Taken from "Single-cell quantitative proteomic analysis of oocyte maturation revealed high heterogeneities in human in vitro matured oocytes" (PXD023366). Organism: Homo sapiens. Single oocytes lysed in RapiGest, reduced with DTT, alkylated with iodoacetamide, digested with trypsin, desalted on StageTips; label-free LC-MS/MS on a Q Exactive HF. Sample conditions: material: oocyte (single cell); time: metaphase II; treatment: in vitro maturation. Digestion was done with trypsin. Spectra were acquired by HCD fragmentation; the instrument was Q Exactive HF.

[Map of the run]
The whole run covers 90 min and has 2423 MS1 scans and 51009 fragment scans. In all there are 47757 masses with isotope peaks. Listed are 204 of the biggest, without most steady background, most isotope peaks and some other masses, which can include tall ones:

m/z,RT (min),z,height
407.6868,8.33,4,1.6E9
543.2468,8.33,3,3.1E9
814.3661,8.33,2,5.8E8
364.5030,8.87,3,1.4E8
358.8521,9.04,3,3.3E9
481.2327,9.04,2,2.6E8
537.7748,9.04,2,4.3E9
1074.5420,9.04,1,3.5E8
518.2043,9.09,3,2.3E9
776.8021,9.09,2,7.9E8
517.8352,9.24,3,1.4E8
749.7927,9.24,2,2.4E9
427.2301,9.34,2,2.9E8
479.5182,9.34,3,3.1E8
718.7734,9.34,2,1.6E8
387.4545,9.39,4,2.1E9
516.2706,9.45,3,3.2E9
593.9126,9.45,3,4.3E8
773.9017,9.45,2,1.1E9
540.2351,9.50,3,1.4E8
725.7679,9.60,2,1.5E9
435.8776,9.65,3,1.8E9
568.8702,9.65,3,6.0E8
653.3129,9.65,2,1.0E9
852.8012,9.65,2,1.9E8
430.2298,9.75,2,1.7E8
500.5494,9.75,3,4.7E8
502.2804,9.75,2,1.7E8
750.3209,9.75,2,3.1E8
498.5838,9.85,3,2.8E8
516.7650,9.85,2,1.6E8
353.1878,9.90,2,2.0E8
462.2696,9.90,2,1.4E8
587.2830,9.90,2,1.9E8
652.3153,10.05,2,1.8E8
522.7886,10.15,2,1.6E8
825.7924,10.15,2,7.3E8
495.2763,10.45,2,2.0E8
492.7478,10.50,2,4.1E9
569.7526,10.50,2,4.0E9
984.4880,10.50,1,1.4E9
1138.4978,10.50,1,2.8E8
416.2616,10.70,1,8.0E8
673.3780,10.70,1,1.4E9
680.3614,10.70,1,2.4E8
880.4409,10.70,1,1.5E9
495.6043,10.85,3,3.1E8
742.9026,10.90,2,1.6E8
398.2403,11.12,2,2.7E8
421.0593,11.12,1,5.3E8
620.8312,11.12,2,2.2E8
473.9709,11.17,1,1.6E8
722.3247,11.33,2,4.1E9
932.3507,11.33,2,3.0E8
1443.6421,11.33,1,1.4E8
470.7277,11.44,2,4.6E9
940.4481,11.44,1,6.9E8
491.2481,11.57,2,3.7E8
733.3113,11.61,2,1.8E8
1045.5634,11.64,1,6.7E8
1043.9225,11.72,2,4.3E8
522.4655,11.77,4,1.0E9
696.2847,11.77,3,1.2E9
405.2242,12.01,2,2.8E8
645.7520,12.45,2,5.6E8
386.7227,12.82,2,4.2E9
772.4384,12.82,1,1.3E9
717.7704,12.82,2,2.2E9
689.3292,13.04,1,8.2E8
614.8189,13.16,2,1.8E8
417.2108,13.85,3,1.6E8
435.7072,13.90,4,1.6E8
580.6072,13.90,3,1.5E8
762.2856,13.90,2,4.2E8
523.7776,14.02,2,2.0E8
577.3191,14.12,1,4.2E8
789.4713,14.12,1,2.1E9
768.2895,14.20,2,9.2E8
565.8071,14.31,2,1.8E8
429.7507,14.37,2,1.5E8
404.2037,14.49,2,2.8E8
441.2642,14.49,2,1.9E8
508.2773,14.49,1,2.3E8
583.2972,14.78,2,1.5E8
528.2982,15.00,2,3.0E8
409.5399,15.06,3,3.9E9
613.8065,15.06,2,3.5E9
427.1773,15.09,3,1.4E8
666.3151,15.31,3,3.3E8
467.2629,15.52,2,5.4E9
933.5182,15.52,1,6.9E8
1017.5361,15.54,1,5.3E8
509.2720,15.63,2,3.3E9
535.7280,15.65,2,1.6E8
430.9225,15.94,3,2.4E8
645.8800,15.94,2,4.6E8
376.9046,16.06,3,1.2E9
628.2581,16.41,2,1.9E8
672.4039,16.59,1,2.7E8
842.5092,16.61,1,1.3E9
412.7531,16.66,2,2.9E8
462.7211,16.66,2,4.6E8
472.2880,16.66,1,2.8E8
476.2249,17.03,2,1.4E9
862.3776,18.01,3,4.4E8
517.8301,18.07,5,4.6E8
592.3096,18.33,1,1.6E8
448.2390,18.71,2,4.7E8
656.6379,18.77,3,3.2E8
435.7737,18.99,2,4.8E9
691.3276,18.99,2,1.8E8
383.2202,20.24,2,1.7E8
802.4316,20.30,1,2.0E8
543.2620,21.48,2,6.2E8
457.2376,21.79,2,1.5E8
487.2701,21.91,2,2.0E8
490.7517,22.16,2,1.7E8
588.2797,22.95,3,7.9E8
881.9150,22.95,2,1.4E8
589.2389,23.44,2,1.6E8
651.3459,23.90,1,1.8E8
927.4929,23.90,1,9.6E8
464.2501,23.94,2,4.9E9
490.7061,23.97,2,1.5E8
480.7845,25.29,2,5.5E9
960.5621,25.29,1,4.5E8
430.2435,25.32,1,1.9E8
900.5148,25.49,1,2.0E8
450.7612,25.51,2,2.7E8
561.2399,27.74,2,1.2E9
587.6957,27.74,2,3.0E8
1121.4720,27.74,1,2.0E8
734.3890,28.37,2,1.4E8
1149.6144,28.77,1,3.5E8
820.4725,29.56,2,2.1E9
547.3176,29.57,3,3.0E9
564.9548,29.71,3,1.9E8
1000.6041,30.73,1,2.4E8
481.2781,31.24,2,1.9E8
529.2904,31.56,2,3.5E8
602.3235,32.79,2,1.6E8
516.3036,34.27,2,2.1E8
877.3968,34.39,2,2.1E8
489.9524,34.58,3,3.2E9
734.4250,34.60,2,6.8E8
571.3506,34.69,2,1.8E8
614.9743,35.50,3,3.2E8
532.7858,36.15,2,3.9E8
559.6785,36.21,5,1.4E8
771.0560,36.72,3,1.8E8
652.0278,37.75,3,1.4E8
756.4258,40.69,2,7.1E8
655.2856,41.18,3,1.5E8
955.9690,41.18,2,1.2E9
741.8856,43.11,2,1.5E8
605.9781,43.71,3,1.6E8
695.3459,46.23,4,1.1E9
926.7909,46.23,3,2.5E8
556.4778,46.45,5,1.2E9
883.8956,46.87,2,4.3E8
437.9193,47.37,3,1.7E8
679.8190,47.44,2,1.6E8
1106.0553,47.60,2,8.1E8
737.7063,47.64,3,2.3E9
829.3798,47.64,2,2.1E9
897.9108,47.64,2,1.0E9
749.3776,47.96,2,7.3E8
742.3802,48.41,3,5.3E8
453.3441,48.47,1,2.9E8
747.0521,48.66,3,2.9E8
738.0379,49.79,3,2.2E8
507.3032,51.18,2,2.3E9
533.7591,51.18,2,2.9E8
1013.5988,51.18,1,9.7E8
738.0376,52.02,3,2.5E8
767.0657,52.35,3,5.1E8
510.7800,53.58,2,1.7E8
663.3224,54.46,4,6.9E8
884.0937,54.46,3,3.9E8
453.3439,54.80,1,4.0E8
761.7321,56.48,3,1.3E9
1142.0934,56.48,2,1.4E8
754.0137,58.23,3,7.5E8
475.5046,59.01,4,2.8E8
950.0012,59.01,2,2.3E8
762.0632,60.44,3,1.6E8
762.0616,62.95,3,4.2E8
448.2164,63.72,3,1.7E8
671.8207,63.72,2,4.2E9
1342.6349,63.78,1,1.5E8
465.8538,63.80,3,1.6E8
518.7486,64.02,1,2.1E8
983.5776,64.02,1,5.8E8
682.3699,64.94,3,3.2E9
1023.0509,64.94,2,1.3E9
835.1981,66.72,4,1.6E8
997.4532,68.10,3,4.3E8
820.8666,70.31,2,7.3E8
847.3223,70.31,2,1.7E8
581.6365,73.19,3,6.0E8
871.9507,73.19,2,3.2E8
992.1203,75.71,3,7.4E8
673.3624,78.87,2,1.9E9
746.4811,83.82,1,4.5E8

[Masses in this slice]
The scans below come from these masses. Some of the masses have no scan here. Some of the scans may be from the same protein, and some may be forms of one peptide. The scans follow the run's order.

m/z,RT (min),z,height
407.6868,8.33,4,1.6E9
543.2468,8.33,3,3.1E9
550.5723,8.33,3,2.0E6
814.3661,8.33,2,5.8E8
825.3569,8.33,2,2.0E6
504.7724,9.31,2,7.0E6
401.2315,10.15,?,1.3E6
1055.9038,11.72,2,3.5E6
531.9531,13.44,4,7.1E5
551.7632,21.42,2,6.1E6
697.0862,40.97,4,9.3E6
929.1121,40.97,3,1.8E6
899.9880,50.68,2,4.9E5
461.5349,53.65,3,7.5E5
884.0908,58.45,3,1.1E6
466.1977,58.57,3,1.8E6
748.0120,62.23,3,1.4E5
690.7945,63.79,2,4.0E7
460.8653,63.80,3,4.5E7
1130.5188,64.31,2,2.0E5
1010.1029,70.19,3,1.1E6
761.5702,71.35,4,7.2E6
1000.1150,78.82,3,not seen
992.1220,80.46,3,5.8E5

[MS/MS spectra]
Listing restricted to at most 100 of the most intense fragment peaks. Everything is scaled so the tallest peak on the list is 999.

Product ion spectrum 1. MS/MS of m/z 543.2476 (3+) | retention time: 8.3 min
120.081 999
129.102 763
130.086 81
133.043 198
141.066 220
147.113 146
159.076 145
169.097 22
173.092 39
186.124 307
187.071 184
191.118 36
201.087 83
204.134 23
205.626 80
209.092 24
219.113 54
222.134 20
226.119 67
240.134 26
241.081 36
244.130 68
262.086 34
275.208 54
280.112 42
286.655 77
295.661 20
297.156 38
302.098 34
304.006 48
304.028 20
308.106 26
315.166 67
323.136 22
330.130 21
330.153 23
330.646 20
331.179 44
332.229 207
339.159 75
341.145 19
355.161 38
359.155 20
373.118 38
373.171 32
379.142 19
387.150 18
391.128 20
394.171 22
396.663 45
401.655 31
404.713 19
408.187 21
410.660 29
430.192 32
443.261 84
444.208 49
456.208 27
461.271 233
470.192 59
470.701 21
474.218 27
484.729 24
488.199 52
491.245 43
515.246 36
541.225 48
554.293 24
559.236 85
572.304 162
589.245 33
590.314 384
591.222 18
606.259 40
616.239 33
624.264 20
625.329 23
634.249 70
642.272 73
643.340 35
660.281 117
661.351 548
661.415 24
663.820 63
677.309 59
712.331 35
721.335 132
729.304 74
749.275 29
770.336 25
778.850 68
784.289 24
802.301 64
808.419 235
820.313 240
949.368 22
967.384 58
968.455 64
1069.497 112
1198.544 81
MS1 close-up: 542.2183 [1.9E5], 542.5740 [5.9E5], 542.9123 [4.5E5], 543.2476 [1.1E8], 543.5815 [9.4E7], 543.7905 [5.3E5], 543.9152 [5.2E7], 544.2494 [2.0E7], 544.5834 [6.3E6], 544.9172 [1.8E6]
ID: ADDKETC(cam)FAEEGKK 0.99
Source protein: Albumin (ALB, P02768)
Ions assigned: imm. F (120.08) | y1-H2O (129.10) | y6 (661.35) | y5 (590.31) | int GK (186.12) | b7 (820.31) | y7 (808.42) | y4 (461.27) | y3 (332.23) | imm. C(cam) (133.04) | b2 (187.07) | y5-H2O (572.30) | y1 (147.11) | a2 (159.08) | y12^2+ (721.34) | b6 (660.28) | y9 (1069.50) | b5 (559.24) | y4-H2O (443.26) | int AE (201.09) | y10 (1198.54) | y1-NH3 (130.09) | y5-H2O^2+ (286.66) | b6-H2O (642.27) | int DK (244.13) | y13^2+ (778.85) | int EGK (315.17) | y8 (968.46) | b7-H2O (802.30) | y11^2+ (663.82) | b8 (967.38) | y2 (275.21) | int FA (219.11) | int DDKE (488.20) | int EEGK (444.21) | b5-H2O (541.23) | y6^2+ (331.18) | int C(cam)F-CO (280.11) | int AE-CO (173.09) | int EGK-H2O (297.16) | int DKE-H2O (355.16) | int ETC(cam)-H2O (373.12) | int FA-CO (191.12) | y12-H2O^2+ (712.33) | y6-H2O (643.34) | int TC(cam) (262.09) | b3 (302.10) | b4 (430.19) | int DKE (373.17) | b7-H2O^2+ (401.66) | b7^2+ (410.66) | int DKET (474.22) | int C(cam)F (308.11) | y13-NH3^2+ (770.34) | y8^2+ (484.73) | b8-H2O (949.37) | int AEE (330.13) | y4-H2O^2+ (222.13) | b6^2+ (330.65) | int DDK (359.16) | int ETC(cam) (391.13) | y5^2+ (295.66) | int C(cam)FA (379.14) | y7^2+ (404.71) | int AEEG (387.15)

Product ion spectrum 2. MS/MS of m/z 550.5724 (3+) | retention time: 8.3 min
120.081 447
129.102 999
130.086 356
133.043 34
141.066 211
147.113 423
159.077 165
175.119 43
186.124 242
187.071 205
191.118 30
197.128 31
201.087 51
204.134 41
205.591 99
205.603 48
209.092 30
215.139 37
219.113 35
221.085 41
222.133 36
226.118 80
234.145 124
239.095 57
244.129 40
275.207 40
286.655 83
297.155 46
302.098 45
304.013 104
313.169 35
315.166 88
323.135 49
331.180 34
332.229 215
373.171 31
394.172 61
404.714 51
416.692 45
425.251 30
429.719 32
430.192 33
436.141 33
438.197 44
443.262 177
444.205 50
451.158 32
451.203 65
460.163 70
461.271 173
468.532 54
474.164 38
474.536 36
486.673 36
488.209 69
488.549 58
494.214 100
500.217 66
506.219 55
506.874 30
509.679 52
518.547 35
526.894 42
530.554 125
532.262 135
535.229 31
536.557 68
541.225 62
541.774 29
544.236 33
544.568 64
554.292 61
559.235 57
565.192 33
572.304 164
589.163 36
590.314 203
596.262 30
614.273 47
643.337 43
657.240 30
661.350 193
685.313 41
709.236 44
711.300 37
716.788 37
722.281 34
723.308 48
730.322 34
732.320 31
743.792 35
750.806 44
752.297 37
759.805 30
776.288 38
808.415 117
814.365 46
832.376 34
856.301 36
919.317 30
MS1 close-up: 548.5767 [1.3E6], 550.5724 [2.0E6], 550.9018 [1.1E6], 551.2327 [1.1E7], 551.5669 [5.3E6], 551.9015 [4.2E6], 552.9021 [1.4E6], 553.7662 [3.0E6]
Against scan 1, the neutral mass is about 21.97 Da heavier. Recurring here: that scan's y2, y3, y4, y5, y6, y6^2+, y7 and y7^2+. Shifted by that mass, divided by the ion's charge: scan 1's y12^2+ to 732.32.
ID: ADDKETC(cam)FAEEGKK with a sodium ion in place of a proton (+21.982 Da); the site is not settled 0.90
Source protein: Albumin (ALB, P02768)
Ions assigned: y1-H2O (129.10) | imm. F (120.08) | y1 (147.11) | y1-NH3 (130.09) | int GK (186.12) | y3 (332.23) | b2 (187.07) | y5 (590.31) | y6 (661.35) | y4-H2O (443.26) | y4 (461.27) | a2 (159.08) | y5-H2O (572.30) | y7 (808.42) | int EGK (315.17) | y5-H2O^2+ (286.66) | p-H2O^3+ (544.57) | y12^3+ (488.55) | int AE (201.09) | y7^2+ (404.71) | int EGK-H2O (297.16) | b3 (302.10) | y6-H2O (643.34) | y13^3+ (526.89) | y2 (275.21) | int DK (244.13) | b8-NH3^2+ (486.67) | y4-H2O^2+ (222.13) | int FA (219.11) | b13-NH3^2+ (743.79) | imm. C(cam) (133.04) | y6^2+ (331.18) | b4 (430.19) | y12^2+ (732.32) | int FA-CO (191.12)

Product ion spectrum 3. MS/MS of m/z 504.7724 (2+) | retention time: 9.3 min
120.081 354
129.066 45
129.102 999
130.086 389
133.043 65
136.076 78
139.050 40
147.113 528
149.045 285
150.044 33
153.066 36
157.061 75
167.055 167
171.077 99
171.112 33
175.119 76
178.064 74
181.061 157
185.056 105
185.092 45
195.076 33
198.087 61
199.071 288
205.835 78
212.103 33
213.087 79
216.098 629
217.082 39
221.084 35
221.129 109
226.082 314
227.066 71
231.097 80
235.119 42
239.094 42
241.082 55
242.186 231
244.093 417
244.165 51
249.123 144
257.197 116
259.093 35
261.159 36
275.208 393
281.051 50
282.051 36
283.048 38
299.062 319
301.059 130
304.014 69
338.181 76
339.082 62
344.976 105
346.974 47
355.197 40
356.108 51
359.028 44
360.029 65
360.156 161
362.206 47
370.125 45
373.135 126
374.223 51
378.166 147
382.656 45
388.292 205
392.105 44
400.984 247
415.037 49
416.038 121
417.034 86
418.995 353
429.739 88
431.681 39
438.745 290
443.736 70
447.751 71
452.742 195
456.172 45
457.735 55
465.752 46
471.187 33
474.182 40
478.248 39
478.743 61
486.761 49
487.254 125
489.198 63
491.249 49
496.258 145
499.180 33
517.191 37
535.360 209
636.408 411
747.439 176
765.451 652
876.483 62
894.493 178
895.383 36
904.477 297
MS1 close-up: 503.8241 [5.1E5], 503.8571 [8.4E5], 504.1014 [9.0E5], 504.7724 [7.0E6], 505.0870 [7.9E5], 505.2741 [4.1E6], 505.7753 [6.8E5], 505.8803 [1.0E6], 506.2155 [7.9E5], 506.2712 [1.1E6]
ID: NEETFLKK 0.99
Source protein: Albumin (ALB, P02768)
Ions assigned: y1-H2O (129.10) | y6 (765.45) | a2 (216.10) | y1 (147.11) | b2 (244.09) | y5 (636.41) | y2 (275.21) | y1-NH3 (130.09) | imm. F (120.08) | b2-H2O (226.08) | y7-H2O^2+ (438.75) | int LK (242.19) | y4 (535.36) | y3 (388.29) | y7 (894.49) | y6-H2O (747.44) | int ETF-H2O (360.16) | int ETF (378.17) | p-NH3^2+ (496.26) | int TF (249.12) | b3 (373.14) | y2-H2O (257.20) | int TF-CO (221.13) | int ET (231.10) | int ET-H2O (213.09) | y7^2+ (447.75) | b2-NH3 (227.07) | y7-H2O (876.48) | int EE-H2O (241.08) | y6-H2O^2+ (374.22) | b3-NH3 (356.11) | int ETFL (491.25) | int TFL (362.21) | b4-H2O (456.17) | b4 (474.18) | int FL (261.16) | int EE (259.09)

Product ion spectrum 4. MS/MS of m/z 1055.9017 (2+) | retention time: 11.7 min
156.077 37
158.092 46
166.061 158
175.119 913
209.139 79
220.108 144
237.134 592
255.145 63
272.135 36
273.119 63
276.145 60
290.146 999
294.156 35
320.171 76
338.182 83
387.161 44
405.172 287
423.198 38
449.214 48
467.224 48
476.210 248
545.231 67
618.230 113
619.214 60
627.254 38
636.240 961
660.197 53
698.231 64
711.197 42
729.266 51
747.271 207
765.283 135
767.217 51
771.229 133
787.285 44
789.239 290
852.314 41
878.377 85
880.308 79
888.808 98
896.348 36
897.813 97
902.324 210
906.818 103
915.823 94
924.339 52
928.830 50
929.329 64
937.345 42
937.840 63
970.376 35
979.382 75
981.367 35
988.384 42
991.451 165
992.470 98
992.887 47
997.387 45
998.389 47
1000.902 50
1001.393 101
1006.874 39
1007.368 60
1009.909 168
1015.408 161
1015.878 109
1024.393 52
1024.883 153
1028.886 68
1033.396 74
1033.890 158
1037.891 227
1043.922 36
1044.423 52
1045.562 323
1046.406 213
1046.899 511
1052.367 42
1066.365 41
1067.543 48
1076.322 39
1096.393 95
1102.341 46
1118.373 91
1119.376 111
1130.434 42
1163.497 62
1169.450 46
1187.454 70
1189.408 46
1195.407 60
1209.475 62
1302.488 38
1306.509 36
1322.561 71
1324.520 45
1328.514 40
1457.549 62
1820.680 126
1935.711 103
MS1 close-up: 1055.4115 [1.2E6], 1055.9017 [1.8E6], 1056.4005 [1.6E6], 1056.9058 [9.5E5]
ID: VHTEC(cam)C(cam)HGDLLEC(cam)ADDR and an aluminium ion in place of three protons (+23.958 Da), position not fixed by the fragments 0.90
Source protein: Albumin (ALB, P02768)
Ions assigned: y2 (290.15) | y5 (636.24) | y1 (175.12) | b2 (237.13) | p-H2O^2+ (1046.90) | y6 (789.24) | y3 (405.17) | y4 (476.21) | y7 (902.32) | y8 (1015.41) | y6-H2O (771.23) | y5-H2O (618.23) | b9 (1096.39) | b3 (338.18) | a2 (209.14) | b3-H2O (320.17) | b11 (1322.56) | y10 (1187.45) | y15-NH3^2+ (929.33) | y2-NH3 (273.12) | y15^2+ (937.84) | b12-H2O (1457.55) | b10 (1209.48) | y5-NH3 (619.21) | b7 (924.34) | y15-H2O^2+ (928.83) | b4-H2O (449.21) | b4 (467.22) | y8-NH3 (998.39) | y1-NH3 (158.09) | y10-H2O (1169.45) | y11 (1324.52) | b6 (787.29) | y3-H2O (387.16) | y9 (1130.43) | int HGDL (423.20) | b5 (627.25) | a7 (896.35) | y11-H2O (1306.51) | y2-H2O (272.14) | b8 (981.37)

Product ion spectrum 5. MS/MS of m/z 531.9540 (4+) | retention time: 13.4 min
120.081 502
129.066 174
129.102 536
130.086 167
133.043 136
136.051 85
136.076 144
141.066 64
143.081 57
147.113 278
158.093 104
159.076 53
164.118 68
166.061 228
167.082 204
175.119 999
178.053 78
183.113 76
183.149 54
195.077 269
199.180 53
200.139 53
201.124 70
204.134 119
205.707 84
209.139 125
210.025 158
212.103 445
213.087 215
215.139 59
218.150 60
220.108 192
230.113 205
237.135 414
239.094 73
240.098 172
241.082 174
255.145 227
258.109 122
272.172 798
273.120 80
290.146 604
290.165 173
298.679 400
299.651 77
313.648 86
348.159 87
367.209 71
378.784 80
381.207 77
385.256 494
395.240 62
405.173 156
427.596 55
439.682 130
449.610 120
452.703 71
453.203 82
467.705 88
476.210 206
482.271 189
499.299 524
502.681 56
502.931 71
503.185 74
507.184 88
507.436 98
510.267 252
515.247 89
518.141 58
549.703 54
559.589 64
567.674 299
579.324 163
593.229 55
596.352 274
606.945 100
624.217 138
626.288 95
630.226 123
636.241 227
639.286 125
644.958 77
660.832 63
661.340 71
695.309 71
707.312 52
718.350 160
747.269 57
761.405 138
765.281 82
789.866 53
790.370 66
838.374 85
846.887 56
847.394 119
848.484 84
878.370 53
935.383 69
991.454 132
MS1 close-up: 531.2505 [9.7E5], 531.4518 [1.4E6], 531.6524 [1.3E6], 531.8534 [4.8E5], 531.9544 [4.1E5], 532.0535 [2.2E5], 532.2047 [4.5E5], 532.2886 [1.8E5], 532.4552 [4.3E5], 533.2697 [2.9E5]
Relative to scan 4, the neutral mass is about 14.00 Da heavier. Recurring here: scan 4's b2, y1, y2, y3, y4 and y5.
ID: VHTEC(cam)C(cam)HGDLLEC(cam)ADDR plus a potassium ion in place of a proton (+37.956 Da), site not determined 0.90
Source protein: Albumin (ALB, P02768)
Ions assigned: y1 (175.12) | y2 (290.15) | b2 (237.14) | b9^2+ (567.67) | y5 (636.24) | y4 (476.21) | y3 (405.17) | b10^2+ (624.22) | imm. C(cam) (133.04) | y8 (991.45) | y7^2+ (439.68) | a2 (209.14) | y15^3+ (630.23) | y1-NH3 (158.09) | y16^4+ isotope (507.44) | y16^4+ (507.18) | y6 (765.28) | y2-NH3 (273.12) | b9^3+ (378.78) | y6-H2O (747.27) | y7 (878.37)

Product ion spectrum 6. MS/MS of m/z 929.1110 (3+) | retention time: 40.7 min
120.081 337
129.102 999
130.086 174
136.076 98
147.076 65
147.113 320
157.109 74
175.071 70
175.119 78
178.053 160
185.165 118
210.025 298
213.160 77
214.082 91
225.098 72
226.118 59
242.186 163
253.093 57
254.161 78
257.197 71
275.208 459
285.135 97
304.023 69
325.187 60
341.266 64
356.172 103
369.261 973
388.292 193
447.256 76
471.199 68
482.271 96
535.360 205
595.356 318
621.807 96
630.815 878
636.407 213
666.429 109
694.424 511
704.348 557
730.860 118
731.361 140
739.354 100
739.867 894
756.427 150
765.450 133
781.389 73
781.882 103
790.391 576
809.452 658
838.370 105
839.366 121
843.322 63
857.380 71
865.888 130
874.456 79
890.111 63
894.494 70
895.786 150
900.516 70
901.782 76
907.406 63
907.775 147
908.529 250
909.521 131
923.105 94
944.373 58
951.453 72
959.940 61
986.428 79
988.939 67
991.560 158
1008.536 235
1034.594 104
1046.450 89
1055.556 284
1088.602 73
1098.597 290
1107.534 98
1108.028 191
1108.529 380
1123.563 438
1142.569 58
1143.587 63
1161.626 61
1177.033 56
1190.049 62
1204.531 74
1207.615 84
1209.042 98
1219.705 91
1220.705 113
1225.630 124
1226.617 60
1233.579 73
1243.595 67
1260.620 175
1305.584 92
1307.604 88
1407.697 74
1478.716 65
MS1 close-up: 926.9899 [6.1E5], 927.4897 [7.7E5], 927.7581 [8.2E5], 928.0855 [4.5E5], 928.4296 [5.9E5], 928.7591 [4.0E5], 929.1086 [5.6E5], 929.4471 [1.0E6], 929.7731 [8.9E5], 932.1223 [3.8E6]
Compared with scan 3, the neutral mass is about 1776.78 Da heavier. Shared peaks include scan 3's y1, y2, y3, y4, y5, y6 and y7.
ID: LVRPEVDVM(ox)C(triox)TAFHDNEETFLKK 0.90
Source protein: Albumin (ALB, P02768)
Ions assigned: y1-H2O (129.10) | b3 (369.26) | y12^2+ (739.87) | y10^2+ (630.82) | b7 (809.45) | y13^2+ (790.39) | y11^2+ (704.35) | b6 (694.42) | y2 (275.21) | y9 (1123.56) | imm. F (120.08) | y1 (147.11) | b5 (595.36) | b9 (1055.56) | y8 (1008.54) | y5 (636.41) | y4 (535.36) | y3 (388.29) | y10 (1260.62) | y1-NH3 (130.09) | int LK (242.19) | b9-CH4SO (991.56) | p-CH4SO^3+ (907.78) | y12-NH3^2+ (731.36) | y6 (765.45) | y14^2+ (865.89) | y12-H2O^2+ (730.86) | a2 (185.17) | a6 (666.43) | int AFH (356.17) | y13-NH3^2+ (781.88) | y20^2+ (1209.04) | int FH (285.14) | int VRPE (482.27) | y10-H2O^2+ (621.81) | p-H2O^3+ (923.11) | y17^2+ (1046.45) | b11 (1307.60) | int RP (254.16) | b2 (213.16) | y11 (1407.70) | y13-H2O^2+ (781.39) | int HD-CO (225.10) | y14-NH3^2+ (857.38) | y2-H2O (257.20) | y7 (894.49) | int AFHD (471.20) | y10-NH3 (1243.60) | y16^2+ (988.94) | y12 (1478.72) | a3 (341.27) | int HD (253.09) | y20-CH4SO^2+ (1177.03)

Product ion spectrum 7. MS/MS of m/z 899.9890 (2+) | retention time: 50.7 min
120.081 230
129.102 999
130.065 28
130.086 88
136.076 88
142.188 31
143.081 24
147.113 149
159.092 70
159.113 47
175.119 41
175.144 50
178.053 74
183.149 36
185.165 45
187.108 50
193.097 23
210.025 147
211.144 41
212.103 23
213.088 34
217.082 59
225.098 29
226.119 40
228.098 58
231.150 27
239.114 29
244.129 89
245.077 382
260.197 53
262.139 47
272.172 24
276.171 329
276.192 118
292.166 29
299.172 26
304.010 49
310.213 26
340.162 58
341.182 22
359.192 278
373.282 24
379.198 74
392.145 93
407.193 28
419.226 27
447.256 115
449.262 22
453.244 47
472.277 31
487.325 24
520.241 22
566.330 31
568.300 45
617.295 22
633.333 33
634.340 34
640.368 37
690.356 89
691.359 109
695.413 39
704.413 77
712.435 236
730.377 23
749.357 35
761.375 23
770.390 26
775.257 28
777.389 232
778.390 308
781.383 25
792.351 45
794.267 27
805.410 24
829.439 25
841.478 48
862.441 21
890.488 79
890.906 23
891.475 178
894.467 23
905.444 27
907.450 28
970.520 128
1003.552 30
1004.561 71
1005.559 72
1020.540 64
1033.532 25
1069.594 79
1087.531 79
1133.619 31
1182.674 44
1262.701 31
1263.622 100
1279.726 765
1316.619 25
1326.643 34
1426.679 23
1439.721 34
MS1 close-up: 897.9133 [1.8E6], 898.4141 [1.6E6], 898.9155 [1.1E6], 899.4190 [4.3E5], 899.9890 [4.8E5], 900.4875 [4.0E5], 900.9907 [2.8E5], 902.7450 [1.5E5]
ID: DEFKPLVEEPQNLIK 0.99
Source protein: Albumin (ALB, P02768)
Ions assigned: y1-H2O (129.10) | y11 (1279.73) | b2 (245.08) | y6 (712.44) | imm. F (120.08) | p-NH3^2+ (891.48) | y1 (147.11) | y8 (970.52) | b3 (392.15) | y1-NH3 (130.09) | y9 (1069.59) | b9 (1087.53) | y12^2+ (704.41) | a2 (217.08) | int PQN (340.16) | y2 (260.20) | y7 (841.48) | int PQNL (453.24) | int PLVEE (568.30) | y10 (1182.67) | y6-NH3 (695.41) | y11^2+ (640.37) | y11-NH3 (1262.70) | int PQNLI (566.33) | b13^2+ (770.39) | int PLV (310.21) | b7 (829.44) | y3 (373.28) | y4 (487.33) | b12 (1426.68) | b6 (730.38) | b4 (520.24) | b5 (617.30)

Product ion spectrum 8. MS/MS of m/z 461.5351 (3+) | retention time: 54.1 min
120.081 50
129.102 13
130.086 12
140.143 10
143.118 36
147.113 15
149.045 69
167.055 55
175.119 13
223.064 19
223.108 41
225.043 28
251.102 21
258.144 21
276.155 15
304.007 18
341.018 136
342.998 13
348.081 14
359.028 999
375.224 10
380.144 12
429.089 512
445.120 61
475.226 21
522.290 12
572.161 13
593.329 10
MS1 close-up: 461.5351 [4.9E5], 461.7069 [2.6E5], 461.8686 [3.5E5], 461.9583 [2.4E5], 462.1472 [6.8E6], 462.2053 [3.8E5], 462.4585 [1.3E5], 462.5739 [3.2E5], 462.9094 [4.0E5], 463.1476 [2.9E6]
ID: AVM(ox)DDFAAFVEK, carrying an aluminium ion in place of three protons (+23.958 Da) at an undetermined site 0.40
Source protein: Albumin (ALB, P02768), if the peptide is right
Ions assigned: imm. F (120.08) | a2 (143.12) | y2-H2O (258.14) | y2 (276.16) | y1 (147.11) | y1-H2O (129.10) | b5 (572.16) | y1-NH3 (130.09) | y4 (522.29) | y5 (593.33) | y3 (375.22)

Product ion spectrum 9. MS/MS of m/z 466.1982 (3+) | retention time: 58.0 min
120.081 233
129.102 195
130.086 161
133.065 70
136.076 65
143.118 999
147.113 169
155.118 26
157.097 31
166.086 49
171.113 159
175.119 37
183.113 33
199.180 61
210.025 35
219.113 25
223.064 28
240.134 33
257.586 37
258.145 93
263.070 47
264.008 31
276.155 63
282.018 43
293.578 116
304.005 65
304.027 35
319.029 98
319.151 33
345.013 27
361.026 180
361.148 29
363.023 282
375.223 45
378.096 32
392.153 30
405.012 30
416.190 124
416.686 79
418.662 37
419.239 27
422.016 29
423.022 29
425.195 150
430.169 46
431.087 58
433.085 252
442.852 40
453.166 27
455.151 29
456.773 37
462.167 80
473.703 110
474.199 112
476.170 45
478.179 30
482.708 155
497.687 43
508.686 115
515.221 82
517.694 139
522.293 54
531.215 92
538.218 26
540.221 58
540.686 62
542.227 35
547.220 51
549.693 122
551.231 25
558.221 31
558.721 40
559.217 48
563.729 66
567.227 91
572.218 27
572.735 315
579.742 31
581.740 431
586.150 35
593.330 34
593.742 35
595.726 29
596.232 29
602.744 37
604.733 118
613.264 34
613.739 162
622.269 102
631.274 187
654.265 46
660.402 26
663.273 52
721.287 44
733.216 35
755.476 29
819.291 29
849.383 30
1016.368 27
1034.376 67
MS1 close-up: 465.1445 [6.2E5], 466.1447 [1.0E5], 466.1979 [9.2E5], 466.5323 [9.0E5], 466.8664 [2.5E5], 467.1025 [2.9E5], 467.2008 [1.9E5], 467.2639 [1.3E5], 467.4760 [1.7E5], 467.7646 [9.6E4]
ID: none found

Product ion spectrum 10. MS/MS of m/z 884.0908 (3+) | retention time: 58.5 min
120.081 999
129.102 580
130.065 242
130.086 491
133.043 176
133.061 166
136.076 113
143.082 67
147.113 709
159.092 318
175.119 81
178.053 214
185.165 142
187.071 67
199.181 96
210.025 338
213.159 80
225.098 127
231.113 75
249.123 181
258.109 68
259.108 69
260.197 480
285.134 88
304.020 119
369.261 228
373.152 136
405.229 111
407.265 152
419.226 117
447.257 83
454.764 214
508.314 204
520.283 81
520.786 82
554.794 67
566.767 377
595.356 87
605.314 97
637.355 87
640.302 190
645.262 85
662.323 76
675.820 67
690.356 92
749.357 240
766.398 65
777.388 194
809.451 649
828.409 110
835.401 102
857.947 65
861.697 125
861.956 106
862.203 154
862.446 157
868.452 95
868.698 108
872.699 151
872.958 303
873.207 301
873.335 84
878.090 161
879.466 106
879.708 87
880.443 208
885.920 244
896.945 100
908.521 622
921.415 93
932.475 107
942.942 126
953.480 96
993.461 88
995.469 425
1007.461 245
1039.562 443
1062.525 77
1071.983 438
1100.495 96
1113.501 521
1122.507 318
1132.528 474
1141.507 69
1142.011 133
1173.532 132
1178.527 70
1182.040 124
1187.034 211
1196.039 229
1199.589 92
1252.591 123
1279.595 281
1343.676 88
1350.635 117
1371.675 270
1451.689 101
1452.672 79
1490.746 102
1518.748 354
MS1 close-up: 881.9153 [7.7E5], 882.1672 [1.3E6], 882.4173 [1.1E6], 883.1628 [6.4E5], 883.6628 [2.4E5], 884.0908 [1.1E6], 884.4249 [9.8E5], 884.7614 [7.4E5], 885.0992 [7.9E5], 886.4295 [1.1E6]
Compared with scan 6, the neutral mass is about 135.06 Da lighter. Shared peaks include that scan's b2, b3, b5, b7 and y1. Shifted by that mass, divided by the ion's charge: that scan's y16^2+ to 921.42 (y15^2+ here), y20^2+ to 1141.51 (y19^2+ here).
ID: LVRPEVDVMC(cam)TAFHDNEETFLK 0.99
Source protein: Albumin (ALB, P02768)
Ions assigned: imm. F (120.08) | y1 (147.11) | b7 (809.45) | b8 (908.52) | y1-H2O (129.10) | b19-H2O^2+ (1113.50) | y1-NH3 (130.09) | y2 (260.20) | y9 (1132.53) | b9 (1039.56) | b18^2+ (1071.98) | y8 (995.47) | y9^2+ (566.77) | b13 (1518.75) | b19^2+ (1122.51) | y10 (1279.60) | b12 (1371.68) | b17^2+ (1007.46) | b15^2+ (885.92) | b20^2+ (1196.04) | b3 (369.26) | b8^2+ (454.76) | b20-H2O^2+ (1187.03) | y7 (880.44) | y4 (508.31) | y10^2+ (640.30) | int TF (249.12) | imm. C(cam) (133.04) | p-H2O^3+ (878.09) | y3 (407.27) | a2 (185.17) | y19^2+ isotope (1142.01) | b16^2+ (942.94) | b21^2+ (1252.59) | y11 (1350.64) | b7^2+ (405.23) | b14^2+ (828.41) | a13 (1490.75) | y12 (1451.69) | y15^2+ (921.42) | b10 (1199.59) | int FH (285.13) | a12 (1343.68) | y5 (637.36) | b5 (595.36) | b9^2+ isotope (520.79) | b9^2+ (520.28) | b2 (213.16) | int TF-H2O (231.11) | y19^2+ (1141.51) | y11^2+ (675.82) | y6 (766.40)

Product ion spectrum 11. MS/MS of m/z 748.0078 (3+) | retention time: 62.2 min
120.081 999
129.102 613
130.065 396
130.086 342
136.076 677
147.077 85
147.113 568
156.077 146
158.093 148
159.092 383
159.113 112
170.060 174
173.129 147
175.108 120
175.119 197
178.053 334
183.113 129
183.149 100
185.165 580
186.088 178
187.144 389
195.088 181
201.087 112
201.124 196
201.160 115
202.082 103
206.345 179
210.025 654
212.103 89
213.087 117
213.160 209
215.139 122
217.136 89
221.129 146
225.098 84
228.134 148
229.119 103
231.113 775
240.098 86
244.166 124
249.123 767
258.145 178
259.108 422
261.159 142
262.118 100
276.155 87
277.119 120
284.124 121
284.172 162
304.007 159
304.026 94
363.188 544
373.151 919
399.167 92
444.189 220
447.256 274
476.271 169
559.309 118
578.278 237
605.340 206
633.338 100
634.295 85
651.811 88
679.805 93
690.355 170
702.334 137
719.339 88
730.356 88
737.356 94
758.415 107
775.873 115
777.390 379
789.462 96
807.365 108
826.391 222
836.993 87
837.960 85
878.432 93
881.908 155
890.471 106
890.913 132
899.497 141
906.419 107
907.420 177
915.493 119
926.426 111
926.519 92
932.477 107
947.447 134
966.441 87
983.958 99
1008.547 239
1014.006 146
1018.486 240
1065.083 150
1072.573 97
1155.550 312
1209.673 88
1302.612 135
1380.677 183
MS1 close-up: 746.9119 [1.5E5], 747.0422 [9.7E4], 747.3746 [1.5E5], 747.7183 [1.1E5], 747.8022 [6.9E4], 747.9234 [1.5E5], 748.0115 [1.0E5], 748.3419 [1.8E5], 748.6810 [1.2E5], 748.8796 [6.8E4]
ID: EFNAETFTFHADIC(cam)T(-h2o)LSEK 0.60 / EFNAETFTFHAD(-h2o)IC(cam)TLSEK 0.30
These differ only in where the modification sits.
Source protein: Albumin (ALB, P02768)
Ions assigned, assuming the first: imm. F (120.08) | b3-H2O (373.15) | a2 (249.12) | y1-H2O (129.10) | y1 (147.11) | y3 (363.19) | b2-H2O (259.11) | y1-NH3 (130.09) | y10 (1155.55) | y9 (1018.49) | y10^2+ (578.28) | y14^2+ (826.39) | b4-H2O (444.19) | y2-H2O (258.15) | y4 (476.27) | y15-H2O^2+ (881.91) | y12^2+ (702.33) | y11 (1302.61) | y8 (947.45) | y15^2+ (890.91) | b2 (277.12) | y5 (559.31) | y13^2+ (775.87) | y16^2+ (926.43) | y6 (719.34) | y11^2+ (651.81) | y2 (276.16)

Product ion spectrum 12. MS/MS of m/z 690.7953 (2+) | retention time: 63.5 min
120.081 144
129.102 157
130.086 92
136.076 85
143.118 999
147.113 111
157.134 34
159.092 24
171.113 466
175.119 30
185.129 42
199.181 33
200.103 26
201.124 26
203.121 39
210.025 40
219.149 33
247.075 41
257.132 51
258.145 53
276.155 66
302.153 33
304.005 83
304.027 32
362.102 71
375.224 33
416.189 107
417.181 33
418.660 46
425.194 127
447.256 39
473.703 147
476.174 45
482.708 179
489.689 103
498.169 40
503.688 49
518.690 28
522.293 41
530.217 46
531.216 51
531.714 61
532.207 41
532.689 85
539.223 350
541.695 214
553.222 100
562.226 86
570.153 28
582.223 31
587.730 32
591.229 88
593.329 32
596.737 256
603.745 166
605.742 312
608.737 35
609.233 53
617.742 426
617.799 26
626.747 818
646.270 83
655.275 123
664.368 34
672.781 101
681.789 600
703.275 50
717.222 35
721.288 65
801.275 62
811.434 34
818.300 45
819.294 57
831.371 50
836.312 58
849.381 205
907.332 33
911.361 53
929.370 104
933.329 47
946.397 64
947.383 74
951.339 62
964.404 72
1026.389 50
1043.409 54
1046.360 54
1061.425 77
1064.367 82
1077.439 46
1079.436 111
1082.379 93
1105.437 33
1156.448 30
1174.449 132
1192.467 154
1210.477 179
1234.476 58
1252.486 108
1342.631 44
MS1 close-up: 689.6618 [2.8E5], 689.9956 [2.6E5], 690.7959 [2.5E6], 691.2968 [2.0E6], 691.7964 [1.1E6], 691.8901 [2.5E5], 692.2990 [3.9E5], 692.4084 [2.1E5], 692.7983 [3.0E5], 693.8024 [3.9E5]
ID: AVMDDFAAFVEK and a calcium ion in place of two protons (+37.947 Da), position not fixed by the fragments 0.90
Source protein: Albumin (ALB, P02768)
Ions assigned: a2 (143.12) | p-H2O^2+ (681.79) | b2 (171.11) | y10^2+ (605.74) | y10-H2O^2+ (596.74) | y8^2+ (482.71) | y10 (1210.48) | y1-H2O (129.10) | y10-H2O (1192.47) | y8-H2O^2+ (473.70) | imm. F (120.08) | y11^2+ (655.28) | y9 (1079.44) | y1 (147.11) | y1-NH3 (130.09) | y11-H2O^2+ (646.27) | y9-H2O (1061.43) | y8-NH3 (947.38) | y8 (964.40) | y2 (276.16) | y8-H2O (946.40) | y9-NH3^2+ (531.71) | b11 (1234.48) | y2-H2O (258.15) | y9-H2O^2+ (531.22) | a10 (1077.44) | y4 (522.29) | int MD (247.08) | b6 (717.22) | y6 (664.37) | y7 (811.43) | y3 (375.22) | b3 (302.15) | b10 (1105.44) | b4 (417.18) | y5 (593.33) | b5 (570.15)

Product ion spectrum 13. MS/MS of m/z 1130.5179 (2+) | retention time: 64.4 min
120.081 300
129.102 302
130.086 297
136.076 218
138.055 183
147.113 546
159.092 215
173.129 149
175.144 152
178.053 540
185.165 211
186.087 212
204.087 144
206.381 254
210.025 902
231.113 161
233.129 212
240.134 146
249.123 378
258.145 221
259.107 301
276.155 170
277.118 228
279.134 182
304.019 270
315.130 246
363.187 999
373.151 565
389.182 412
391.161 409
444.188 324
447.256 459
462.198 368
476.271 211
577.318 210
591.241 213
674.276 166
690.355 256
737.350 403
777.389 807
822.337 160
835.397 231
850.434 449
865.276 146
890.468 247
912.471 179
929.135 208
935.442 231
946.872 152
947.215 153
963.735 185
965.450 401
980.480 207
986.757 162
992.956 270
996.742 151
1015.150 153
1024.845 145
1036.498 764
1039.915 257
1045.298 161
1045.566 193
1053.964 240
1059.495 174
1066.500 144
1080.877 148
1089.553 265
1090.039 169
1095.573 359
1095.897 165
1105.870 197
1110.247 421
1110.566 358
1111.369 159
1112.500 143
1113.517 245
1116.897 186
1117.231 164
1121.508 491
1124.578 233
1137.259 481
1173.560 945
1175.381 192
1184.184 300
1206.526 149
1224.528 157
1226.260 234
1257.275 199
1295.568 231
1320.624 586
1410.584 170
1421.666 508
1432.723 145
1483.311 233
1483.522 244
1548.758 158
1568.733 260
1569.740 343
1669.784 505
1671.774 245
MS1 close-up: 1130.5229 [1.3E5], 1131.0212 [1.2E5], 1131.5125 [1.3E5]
ID: EFNAETFTFHADIC(cam)TLSEK 0.99
Source protein: Albumin (ALB, P02768)
Ions assigned: y3 (363.19) | y10 (1173.56) | y9 (1036.50) | y11 (1320.62) | b3-H2O (373.15) | y1 (147.11) | y12 (1421.67) | y14 (1669.78) | p-H2O^2+ (1121.51) | y7 (850.43) | b3 (391.16) | y6 (737.35) | a2 (249.12) | b4 (462.20) | y13 isotope (1569.74) | b4-H2O (444.19) | y1-H2O (129.10) | b2-H2O (259.11) | imm. F (120.08) | y1-NH3 (130.09) | y13 (1568.73) | int NAE (315.13) | y16^2+ (935.44) | y14^2+ (835.40) | b11 (1295.57) | b2 (277.12) | y2-H2O (258.15) | b5 (591.24) | int NA (186.09) | y4 (476.27) | y5 (577.32) | b12 (1410.58) | y2 (276.16) | b6-H2O (674.28) | b7-NH3 (822.34) | b10 (1224.53) | b10-H2O (1206.53)

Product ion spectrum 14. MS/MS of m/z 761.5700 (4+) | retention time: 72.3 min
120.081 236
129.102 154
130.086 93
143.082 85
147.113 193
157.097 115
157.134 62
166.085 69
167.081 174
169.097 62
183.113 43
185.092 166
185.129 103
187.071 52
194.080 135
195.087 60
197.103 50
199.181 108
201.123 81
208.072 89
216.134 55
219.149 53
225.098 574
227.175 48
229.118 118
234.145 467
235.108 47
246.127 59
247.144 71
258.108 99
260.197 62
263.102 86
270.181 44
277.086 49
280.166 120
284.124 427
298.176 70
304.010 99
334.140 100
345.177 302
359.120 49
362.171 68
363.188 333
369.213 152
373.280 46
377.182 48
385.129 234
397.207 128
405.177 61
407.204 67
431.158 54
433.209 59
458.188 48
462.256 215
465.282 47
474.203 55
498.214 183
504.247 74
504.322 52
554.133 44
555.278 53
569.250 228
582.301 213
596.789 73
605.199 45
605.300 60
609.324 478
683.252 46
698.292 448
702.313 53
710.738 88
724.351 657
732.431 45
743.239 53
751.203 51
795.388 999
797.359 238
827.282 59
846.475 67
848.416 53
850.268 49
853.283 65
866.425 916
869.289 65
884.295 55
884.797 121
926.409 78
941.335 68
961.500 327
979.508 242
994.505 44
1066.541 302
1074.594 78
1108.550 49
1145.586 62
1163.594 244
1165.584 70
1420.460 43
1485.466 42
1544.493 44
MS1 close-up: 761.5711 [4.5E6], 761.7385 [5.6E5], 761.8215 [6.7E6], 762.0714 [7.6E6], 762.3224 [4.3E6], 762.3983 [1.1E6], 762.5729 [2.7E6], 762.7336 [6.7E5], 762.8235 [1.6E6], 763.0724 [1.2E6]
ID: SHC(cam)IAEVENDEM(ox)PADLPSLAADFVESK + an iron(III) ion in place of three protons (+52.911 Da) (site open) 0.90
Source protein: Albumin (ALB, P02768)
Ions assigned: y7 (795.39) | y8 (866.43) | y6 (724.35) | b2 (225.10) | y5 (609.32) | y2 (234.15) | b6 (698.29) | int PAD (284.12) | y3 (363.19) | y9-H2O (961.50) | y3-H2O (345.18) | y10 (1066.54) | y11 (1163.59) | y9 (979.51) | b7 (797.36) | imm. F (120.08) | b3 (385.13) | b5 (569.25) | y4 (462.26) | y11^2+ (582.30) | y1 (147.11) | b4 (498.21) | int PS-H2O (167.08) | int PS (185.09) | y1-H2O (129.10) | int PSLA (369.21) | int PADL (397.21) | int LPS-H2O (280.17) | int EV (229.12) | int PS-CO (157.10) | int IA (185.13) | int ADF (334.14) | int AAD (258.11) | y1-NH3 (130.09) | int DF (263.10) | int AA (143.08) | int SL (201.12) | b8 (926.41) | int FV (247.14) | int LPS (298.18) | int DFV (362.17) | int IA-CO (157.13) | y11-H2O (1145.59) | int PA (169.10) | int AADF (405.18) | int ADFV (433.21) | b15^2+ (884.30) | int C(cam)IAE (474.20) | y2-H2O (216.13) | int M(ox)PAD (431.16) | int PSLAAD (555.28) | int FV-CO (219.15) | y8-H2O (848.42) | int AD (187.07) | a2 (197.10) | int EM(ox) (277.09) | int DF-CO (235.11) | int SL-H2O (183.11) | b12-CH4SO (1420.46)

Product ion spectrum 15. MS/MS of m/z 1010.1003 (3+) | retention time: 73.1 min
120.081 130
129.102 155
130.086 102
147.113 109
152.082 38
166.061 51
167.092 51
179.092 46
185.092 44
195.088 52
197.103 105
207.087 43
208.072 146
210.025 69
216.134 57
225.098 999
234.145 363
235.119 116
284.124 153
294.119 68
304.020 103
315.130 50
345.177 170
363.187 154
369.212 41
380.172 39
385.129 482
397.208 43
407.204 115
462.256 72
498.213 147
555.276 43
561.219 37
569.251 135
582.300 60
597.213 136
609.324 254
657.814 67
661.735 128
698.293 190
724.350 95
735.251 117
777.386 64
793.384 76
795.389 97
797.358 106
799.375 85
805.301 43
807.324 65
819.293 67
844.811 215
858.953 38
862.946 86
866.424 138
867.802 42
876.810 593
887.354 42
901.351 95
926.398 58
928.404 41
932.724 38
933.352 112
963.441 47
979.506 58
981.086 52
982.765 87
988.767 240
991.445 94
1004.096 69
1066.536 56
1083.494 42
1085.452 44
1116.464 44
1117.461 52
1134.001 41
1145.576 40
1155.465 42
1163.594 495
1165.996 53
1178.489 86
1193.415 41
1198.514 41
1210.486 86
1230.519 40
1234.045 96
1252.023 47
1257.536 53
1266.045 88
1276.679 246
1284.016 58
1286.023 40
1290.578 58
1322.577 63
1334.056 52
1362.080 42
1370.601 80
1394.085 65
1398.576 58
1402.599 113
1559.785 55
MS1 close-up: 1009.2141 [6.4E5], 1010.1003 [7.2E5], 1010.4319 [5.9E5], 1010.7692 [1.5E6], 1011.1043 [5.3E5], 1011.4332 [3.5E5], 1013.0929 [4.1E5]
Relative to scan 14, this peptide measures about 14.97 Da lighter. The peaks in common include that scan's y5, y6, y7, y8, y9, y10, y11 and y11^2+. Moved by the same mass, divided by the ion's charge: that scan's b15^2+ to 876.81.
ID: SHC(cam)IAEVENDEM(ox)PADLPSLAADFVESK with a calcium ion in place of two protons (+37.947 Da) (unlocalised) 0.90
Source protein: Albumin (ALB, P02768)
Ions assigned: b2 (225.10) | b15^2+ (876.81) | y11 (1163.59) | b3 (385.13) | y2 (234.15) | y5 (609.32) | y12 (1276.68) | p-CH4SO^3+ (988.77) | b6 (698.29) | y3-H2O (345.18) | y1-H2O (129.10) | y3 (363.19) | int PAD (284.12) | b4 (498.21) | y8 (866.42) | b5 (569.25) | imm. F (120.08) | b11^2+ (661.74) | b12^2+ (735.25) | y25^2+ (1402.60) | b16^2+ (933.35) | y1 (147.11) | b7 (797.36) | a2 (197.10) | y1-NH3 (130.09) | y7 (795.39) | y23-CH4SO^2+ (1234.05) | y6 (724.35) | y23^2+ (1266.05) | b22^2+ (1210.49) | y25-CH4SO^2+ (1370.60) | y4 (462.26) | p-H2O^3+ (1004.10) | b14^2+ (819.29) | y25-NH3^2+ (1394.09) | y24^2+ (1322.58) | y11^2+ (582.30) | y9 (979.51) | y24-CH4SO^2+ (1290.58) | b23^2+ (1284.02) | b8 (926.40) | y2-H2O (216.13) | y10 (1066.54) | y15 (1559.79) | y21^2+ (1166.00) | y23-NH3^2+ (1257.54) | b20^2+ (1117.46) | y26^3+ (981.09) | y20^2+ (1116.46) | int PS (185.09) | int PADL (397.21) | b2-H2O (207.09) | int PSLAAD (555.28) | b15-H2O^2+ (867.80) | b10 (1155.47) | int PSLA (369.21) | y17-H2O^2+ (928.40) | y21-CH4SO^2+ (1134.00) | y22^2+ (1230.52) | y11-H2O (1145.58)

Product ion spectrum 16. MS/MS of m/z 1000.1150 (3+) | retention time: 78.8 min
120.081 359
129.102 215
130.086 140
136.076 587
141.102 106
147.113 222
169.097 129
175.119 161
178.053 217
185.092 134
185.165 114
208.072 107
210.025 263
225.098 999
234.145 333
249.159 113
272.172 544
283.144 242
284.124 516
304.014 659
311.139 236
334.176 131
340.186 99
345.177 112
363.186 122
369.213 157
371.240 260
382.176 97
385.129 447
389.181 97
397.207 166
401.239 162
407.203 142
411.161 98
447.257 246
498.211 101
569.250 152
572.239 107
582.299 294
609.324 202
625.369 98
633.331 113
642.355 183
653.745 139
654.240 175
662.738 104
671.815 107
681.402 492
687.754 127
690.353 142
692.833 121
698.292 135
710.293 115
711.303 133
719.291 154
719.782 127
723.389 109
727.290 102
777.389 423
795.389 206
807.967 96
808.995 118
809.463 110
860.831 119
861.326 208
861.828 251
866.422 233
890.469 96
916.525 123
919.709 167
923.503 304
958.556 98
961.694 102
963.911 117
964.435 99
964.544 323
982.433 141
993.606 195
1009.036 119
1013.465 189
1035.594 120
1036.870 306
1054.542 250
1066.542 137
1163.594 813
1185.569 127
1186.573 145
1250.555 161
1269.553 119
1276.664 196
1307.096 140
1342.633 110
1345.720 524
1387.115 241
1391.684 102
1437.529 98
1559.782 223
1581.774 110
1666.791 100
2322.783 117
Compared with scan 15, the neutral mass is about 29.96 Da lighter. The peaks in common include that scan's y5, y7, y8, y10, y11, y11^2+, y12 and y15. Moved by the same mass, divided by the ion's charge: that scan's b15^2+ to 861.83.
ID: SHC(cam)IAEVENDEMPADLPSLAADFVESK and an aluminium ion in place of three protons (+23.958 Da), position not fixed by the fragments 0.90
Source protein: Albumin (ALB, P02768)
Ions assigned: b2 (225.10) | y11 (1163.59) | int PAD (284.12) | b3 (385.13) | imm. F (120.08) | y2 (234.15) | y11^2+ (582.30) | b15^2+ (861.83) | y8 (866.42) | y15 (1559.78) | y1 (147.11) | y1-H2O (129.10) | y7 (795.39) | y5 (609.32) | y12 (1276.66) | int PADL (397.21) | int PSLA (369.21) | b5 (569.25) | y1-NH3 (130.09) | y10 (1066.54) | b6 (698.29) | y3 (363.19) | y3-H2O (345.18) | b4 (498.21)

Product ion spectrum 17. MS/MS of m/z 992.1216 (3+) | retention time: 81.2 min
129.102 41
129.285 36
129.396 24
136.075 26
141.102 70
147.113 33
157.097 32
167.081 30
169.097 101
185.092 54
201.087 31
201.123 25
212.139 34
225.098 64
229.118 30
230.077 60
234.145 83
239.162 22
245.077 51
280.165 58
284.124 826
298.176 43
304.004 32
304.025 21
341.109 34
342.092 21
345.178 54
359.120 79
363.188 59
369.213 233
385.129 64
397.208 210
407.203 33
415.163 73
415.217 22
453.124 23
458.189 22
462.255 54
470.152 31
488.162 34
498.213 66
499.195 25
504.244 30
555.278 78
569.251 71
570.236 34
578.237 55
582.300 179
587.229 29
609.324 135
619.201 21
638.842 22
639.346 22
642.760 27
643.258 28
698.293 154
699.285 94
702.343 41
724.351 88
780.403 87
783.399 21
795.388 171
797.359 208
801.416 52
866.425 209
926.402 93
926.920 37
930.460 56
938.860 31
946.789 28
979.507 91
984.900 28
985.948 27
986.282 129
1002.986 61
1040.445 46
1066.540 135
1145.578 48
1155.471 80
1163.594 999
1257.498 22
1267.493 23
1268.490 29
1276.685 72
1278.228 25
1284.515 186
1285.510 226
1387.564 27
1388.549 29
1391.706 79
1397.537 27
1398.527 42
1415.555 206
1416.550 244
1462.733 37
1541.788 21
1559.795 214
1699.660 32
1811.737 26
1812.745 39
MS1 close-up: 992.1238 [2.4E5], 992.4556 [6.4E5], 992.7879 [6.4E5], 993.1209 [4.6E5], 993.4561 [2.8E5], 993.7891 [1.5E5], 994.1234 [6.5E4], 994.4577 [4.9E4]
Compared with scan 16, the neutral mass is about 23.98 Da lighter. Shared peaks include scan 16's y5, y7, y8, y10, y11, y11^2+, y12 and y15.
ID: SHC(cam)IAEVENDEMPADLPSLAADFVESK 0.99
Source protein: Albumin (ALB, P02768)
Ions assigned: y11 (1163.59) | int PAD (284.12) | b12 isotope (1416.55) | int PSLA (369.21) | b11 isotope (1285.51) | y15 (1559.80) | int PADL (397.21) | y8 (866.43) | b7 (797.36) | b12 (1415.56) | b11 (1284.52) | y11^2+ (582.30) | y7 (795.39) | b6 (698.29) | y10 (1066.54) | y5 (609.32) | int PA (169.10) | b8 (926.40) | y9 (979.51) | y6 (724.35) | y15^2+ (780.40) | y2 (234.15) | b10 (1155.47) | y13 (1391.71) | int END (359.12) | int PSLAAD (555.28) | int MPAD (415.16) | y12 (1276.69) | b5 (569.25) | int PA-CO (141.10) | b4 (498.21) | b2 (225.10) | b3 (385.13) | int ND (230.08) | y3 (363.19) | int LPS-H2O (280.17) | b10^2+ (578.24) | int PS (185.09) | y3-H2O (345.18) | y4 (462.26) | int DE (245.08) | y11-H2O (1145.58) | b9 (1040.45) | int LPS (298.18) | b12-NH3 (1398.53) | y1-H2O (129.10) | y14 (1462.73) | int END-H2O (341.11) | int ENDE (488.16) | y1 (147.11) | int PS-CO (157.10) | int AE (201.09) | int PS-H2O (167.08) | int EV (229.12) | b11-NH3 isotope (1268.49) | b11^2+ isotope (643.26) | b11^2+ (642.76) | b12-H2O (1397.54) | a12 (1387.56) | int SL (201.12) | b11-NH3 (1267.49) | y12^2+ isotope (639.35) | y12^2+ (638.84) | int VEND (458.19) | y15-H2O (1541.79)

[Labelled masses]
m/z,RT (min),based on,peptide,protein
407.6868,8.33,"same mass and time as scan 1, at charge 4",ADDKETC(cam)FAEEGKK,ALB
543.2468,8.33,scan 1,ADDKETC(cam)FAEEGKK,ALB
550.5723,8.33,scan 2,"ADDKETC(cam)FAEEGKK plus a sodium ion in place of a proton (+21.982 Da), site not determined",ALB
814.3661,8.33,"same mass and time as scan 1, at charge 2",ADDKETC(cam)FAEEGKK,ALB
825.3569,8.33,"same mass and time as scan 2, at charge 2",ADDKETC(cam)FAEEGKK with a sodium ion in place of a proton (+21.982 Da) (unlocalised),ALB
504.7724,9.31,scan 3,NEETFLKK,ALB
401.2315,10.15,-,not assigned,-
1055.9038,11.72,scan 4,VHTEC(cam)C(cam)HGDLLEC(cam)ADDR with an aluminium ion in place of three protons (+23.958 Da); the site is not settled,ALB
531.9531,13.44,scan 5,VHTEC(cam)C(cam)HGDLLEC(cam)ADDR with a potassium ion in place of a proton (+37.956 Da) (unlocalised),ALB
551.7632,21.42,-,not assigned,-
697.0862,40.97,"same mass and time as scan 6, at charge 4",LVRPEVDVM(ox)C(triox)TAFHDNEETFLKK,ALB
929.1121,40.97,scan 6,LVRPEVDVM(ox)C(triox)TAFHDNEETFLKK,ALB
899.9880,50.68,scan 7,DEFKPLVEEPQNLIK,ALB
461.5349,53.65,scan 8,AVM(ox)DDFAAFVEK + an aluminium ion in place of three protons (+23.958 Da) (site open) (only a guess),"ALB, if the peptide is right"
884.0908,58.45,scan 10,LVRPEVDVMC(cam)TAFHDNEETFLK,ALB
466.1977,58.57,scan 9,not assigned,-
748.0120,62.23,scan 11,EFNAETFTFHADIC(cam)T(-h2o)LSEK (site uncertain),ALB
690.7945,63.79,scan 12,AVMDDFAAFVEK with a calcium ion in place of two protons (+37.947 Da); the site is not settled,ALB
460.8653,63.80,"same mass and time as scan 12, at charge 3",AVMDDFAAFVEK + a calcium ion in place of two protons (+37.947 Da) (site open),ALB
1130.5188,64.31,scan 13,EFNAETFTFHADIC(cam)TLSEK,ALB
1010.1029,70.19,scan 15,SHC(cam)IAEVENDEM(ox)PADLPSLAADFVESK + a calcium ion in place of two protons (+37.947 Da) (site open),ALB
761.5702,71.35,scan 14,"SHC(cam)IAEVENDEM(ox)PADLPSLAADFVESK and an iron(III) ion in place of three protons (+52.911 Da), position not fixed by the fragments",ALB
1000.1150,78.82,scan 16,SHC(cam)IAEVENDEMPADLPSLAADFVESK with an aluminium ion in place of three protons (+23.958 Da); the site is not settled,ALB
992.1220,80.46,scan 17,SHC(cam)IAEVENDEMPADLPSLAADFVESK,ALB

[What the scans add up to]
- Scans 1, 2, 3, 4, 5, 6, 7, 10, 11, 12, 13, 14, 15, 16 and 17: 9 peptides of Albumin (ALB, P02768). These scans cover residues 139-161, 265-281, 311-337, 399-413, 525-543, 570-581 and 585-598 of its 609 residues. Scan 8 may belong here too.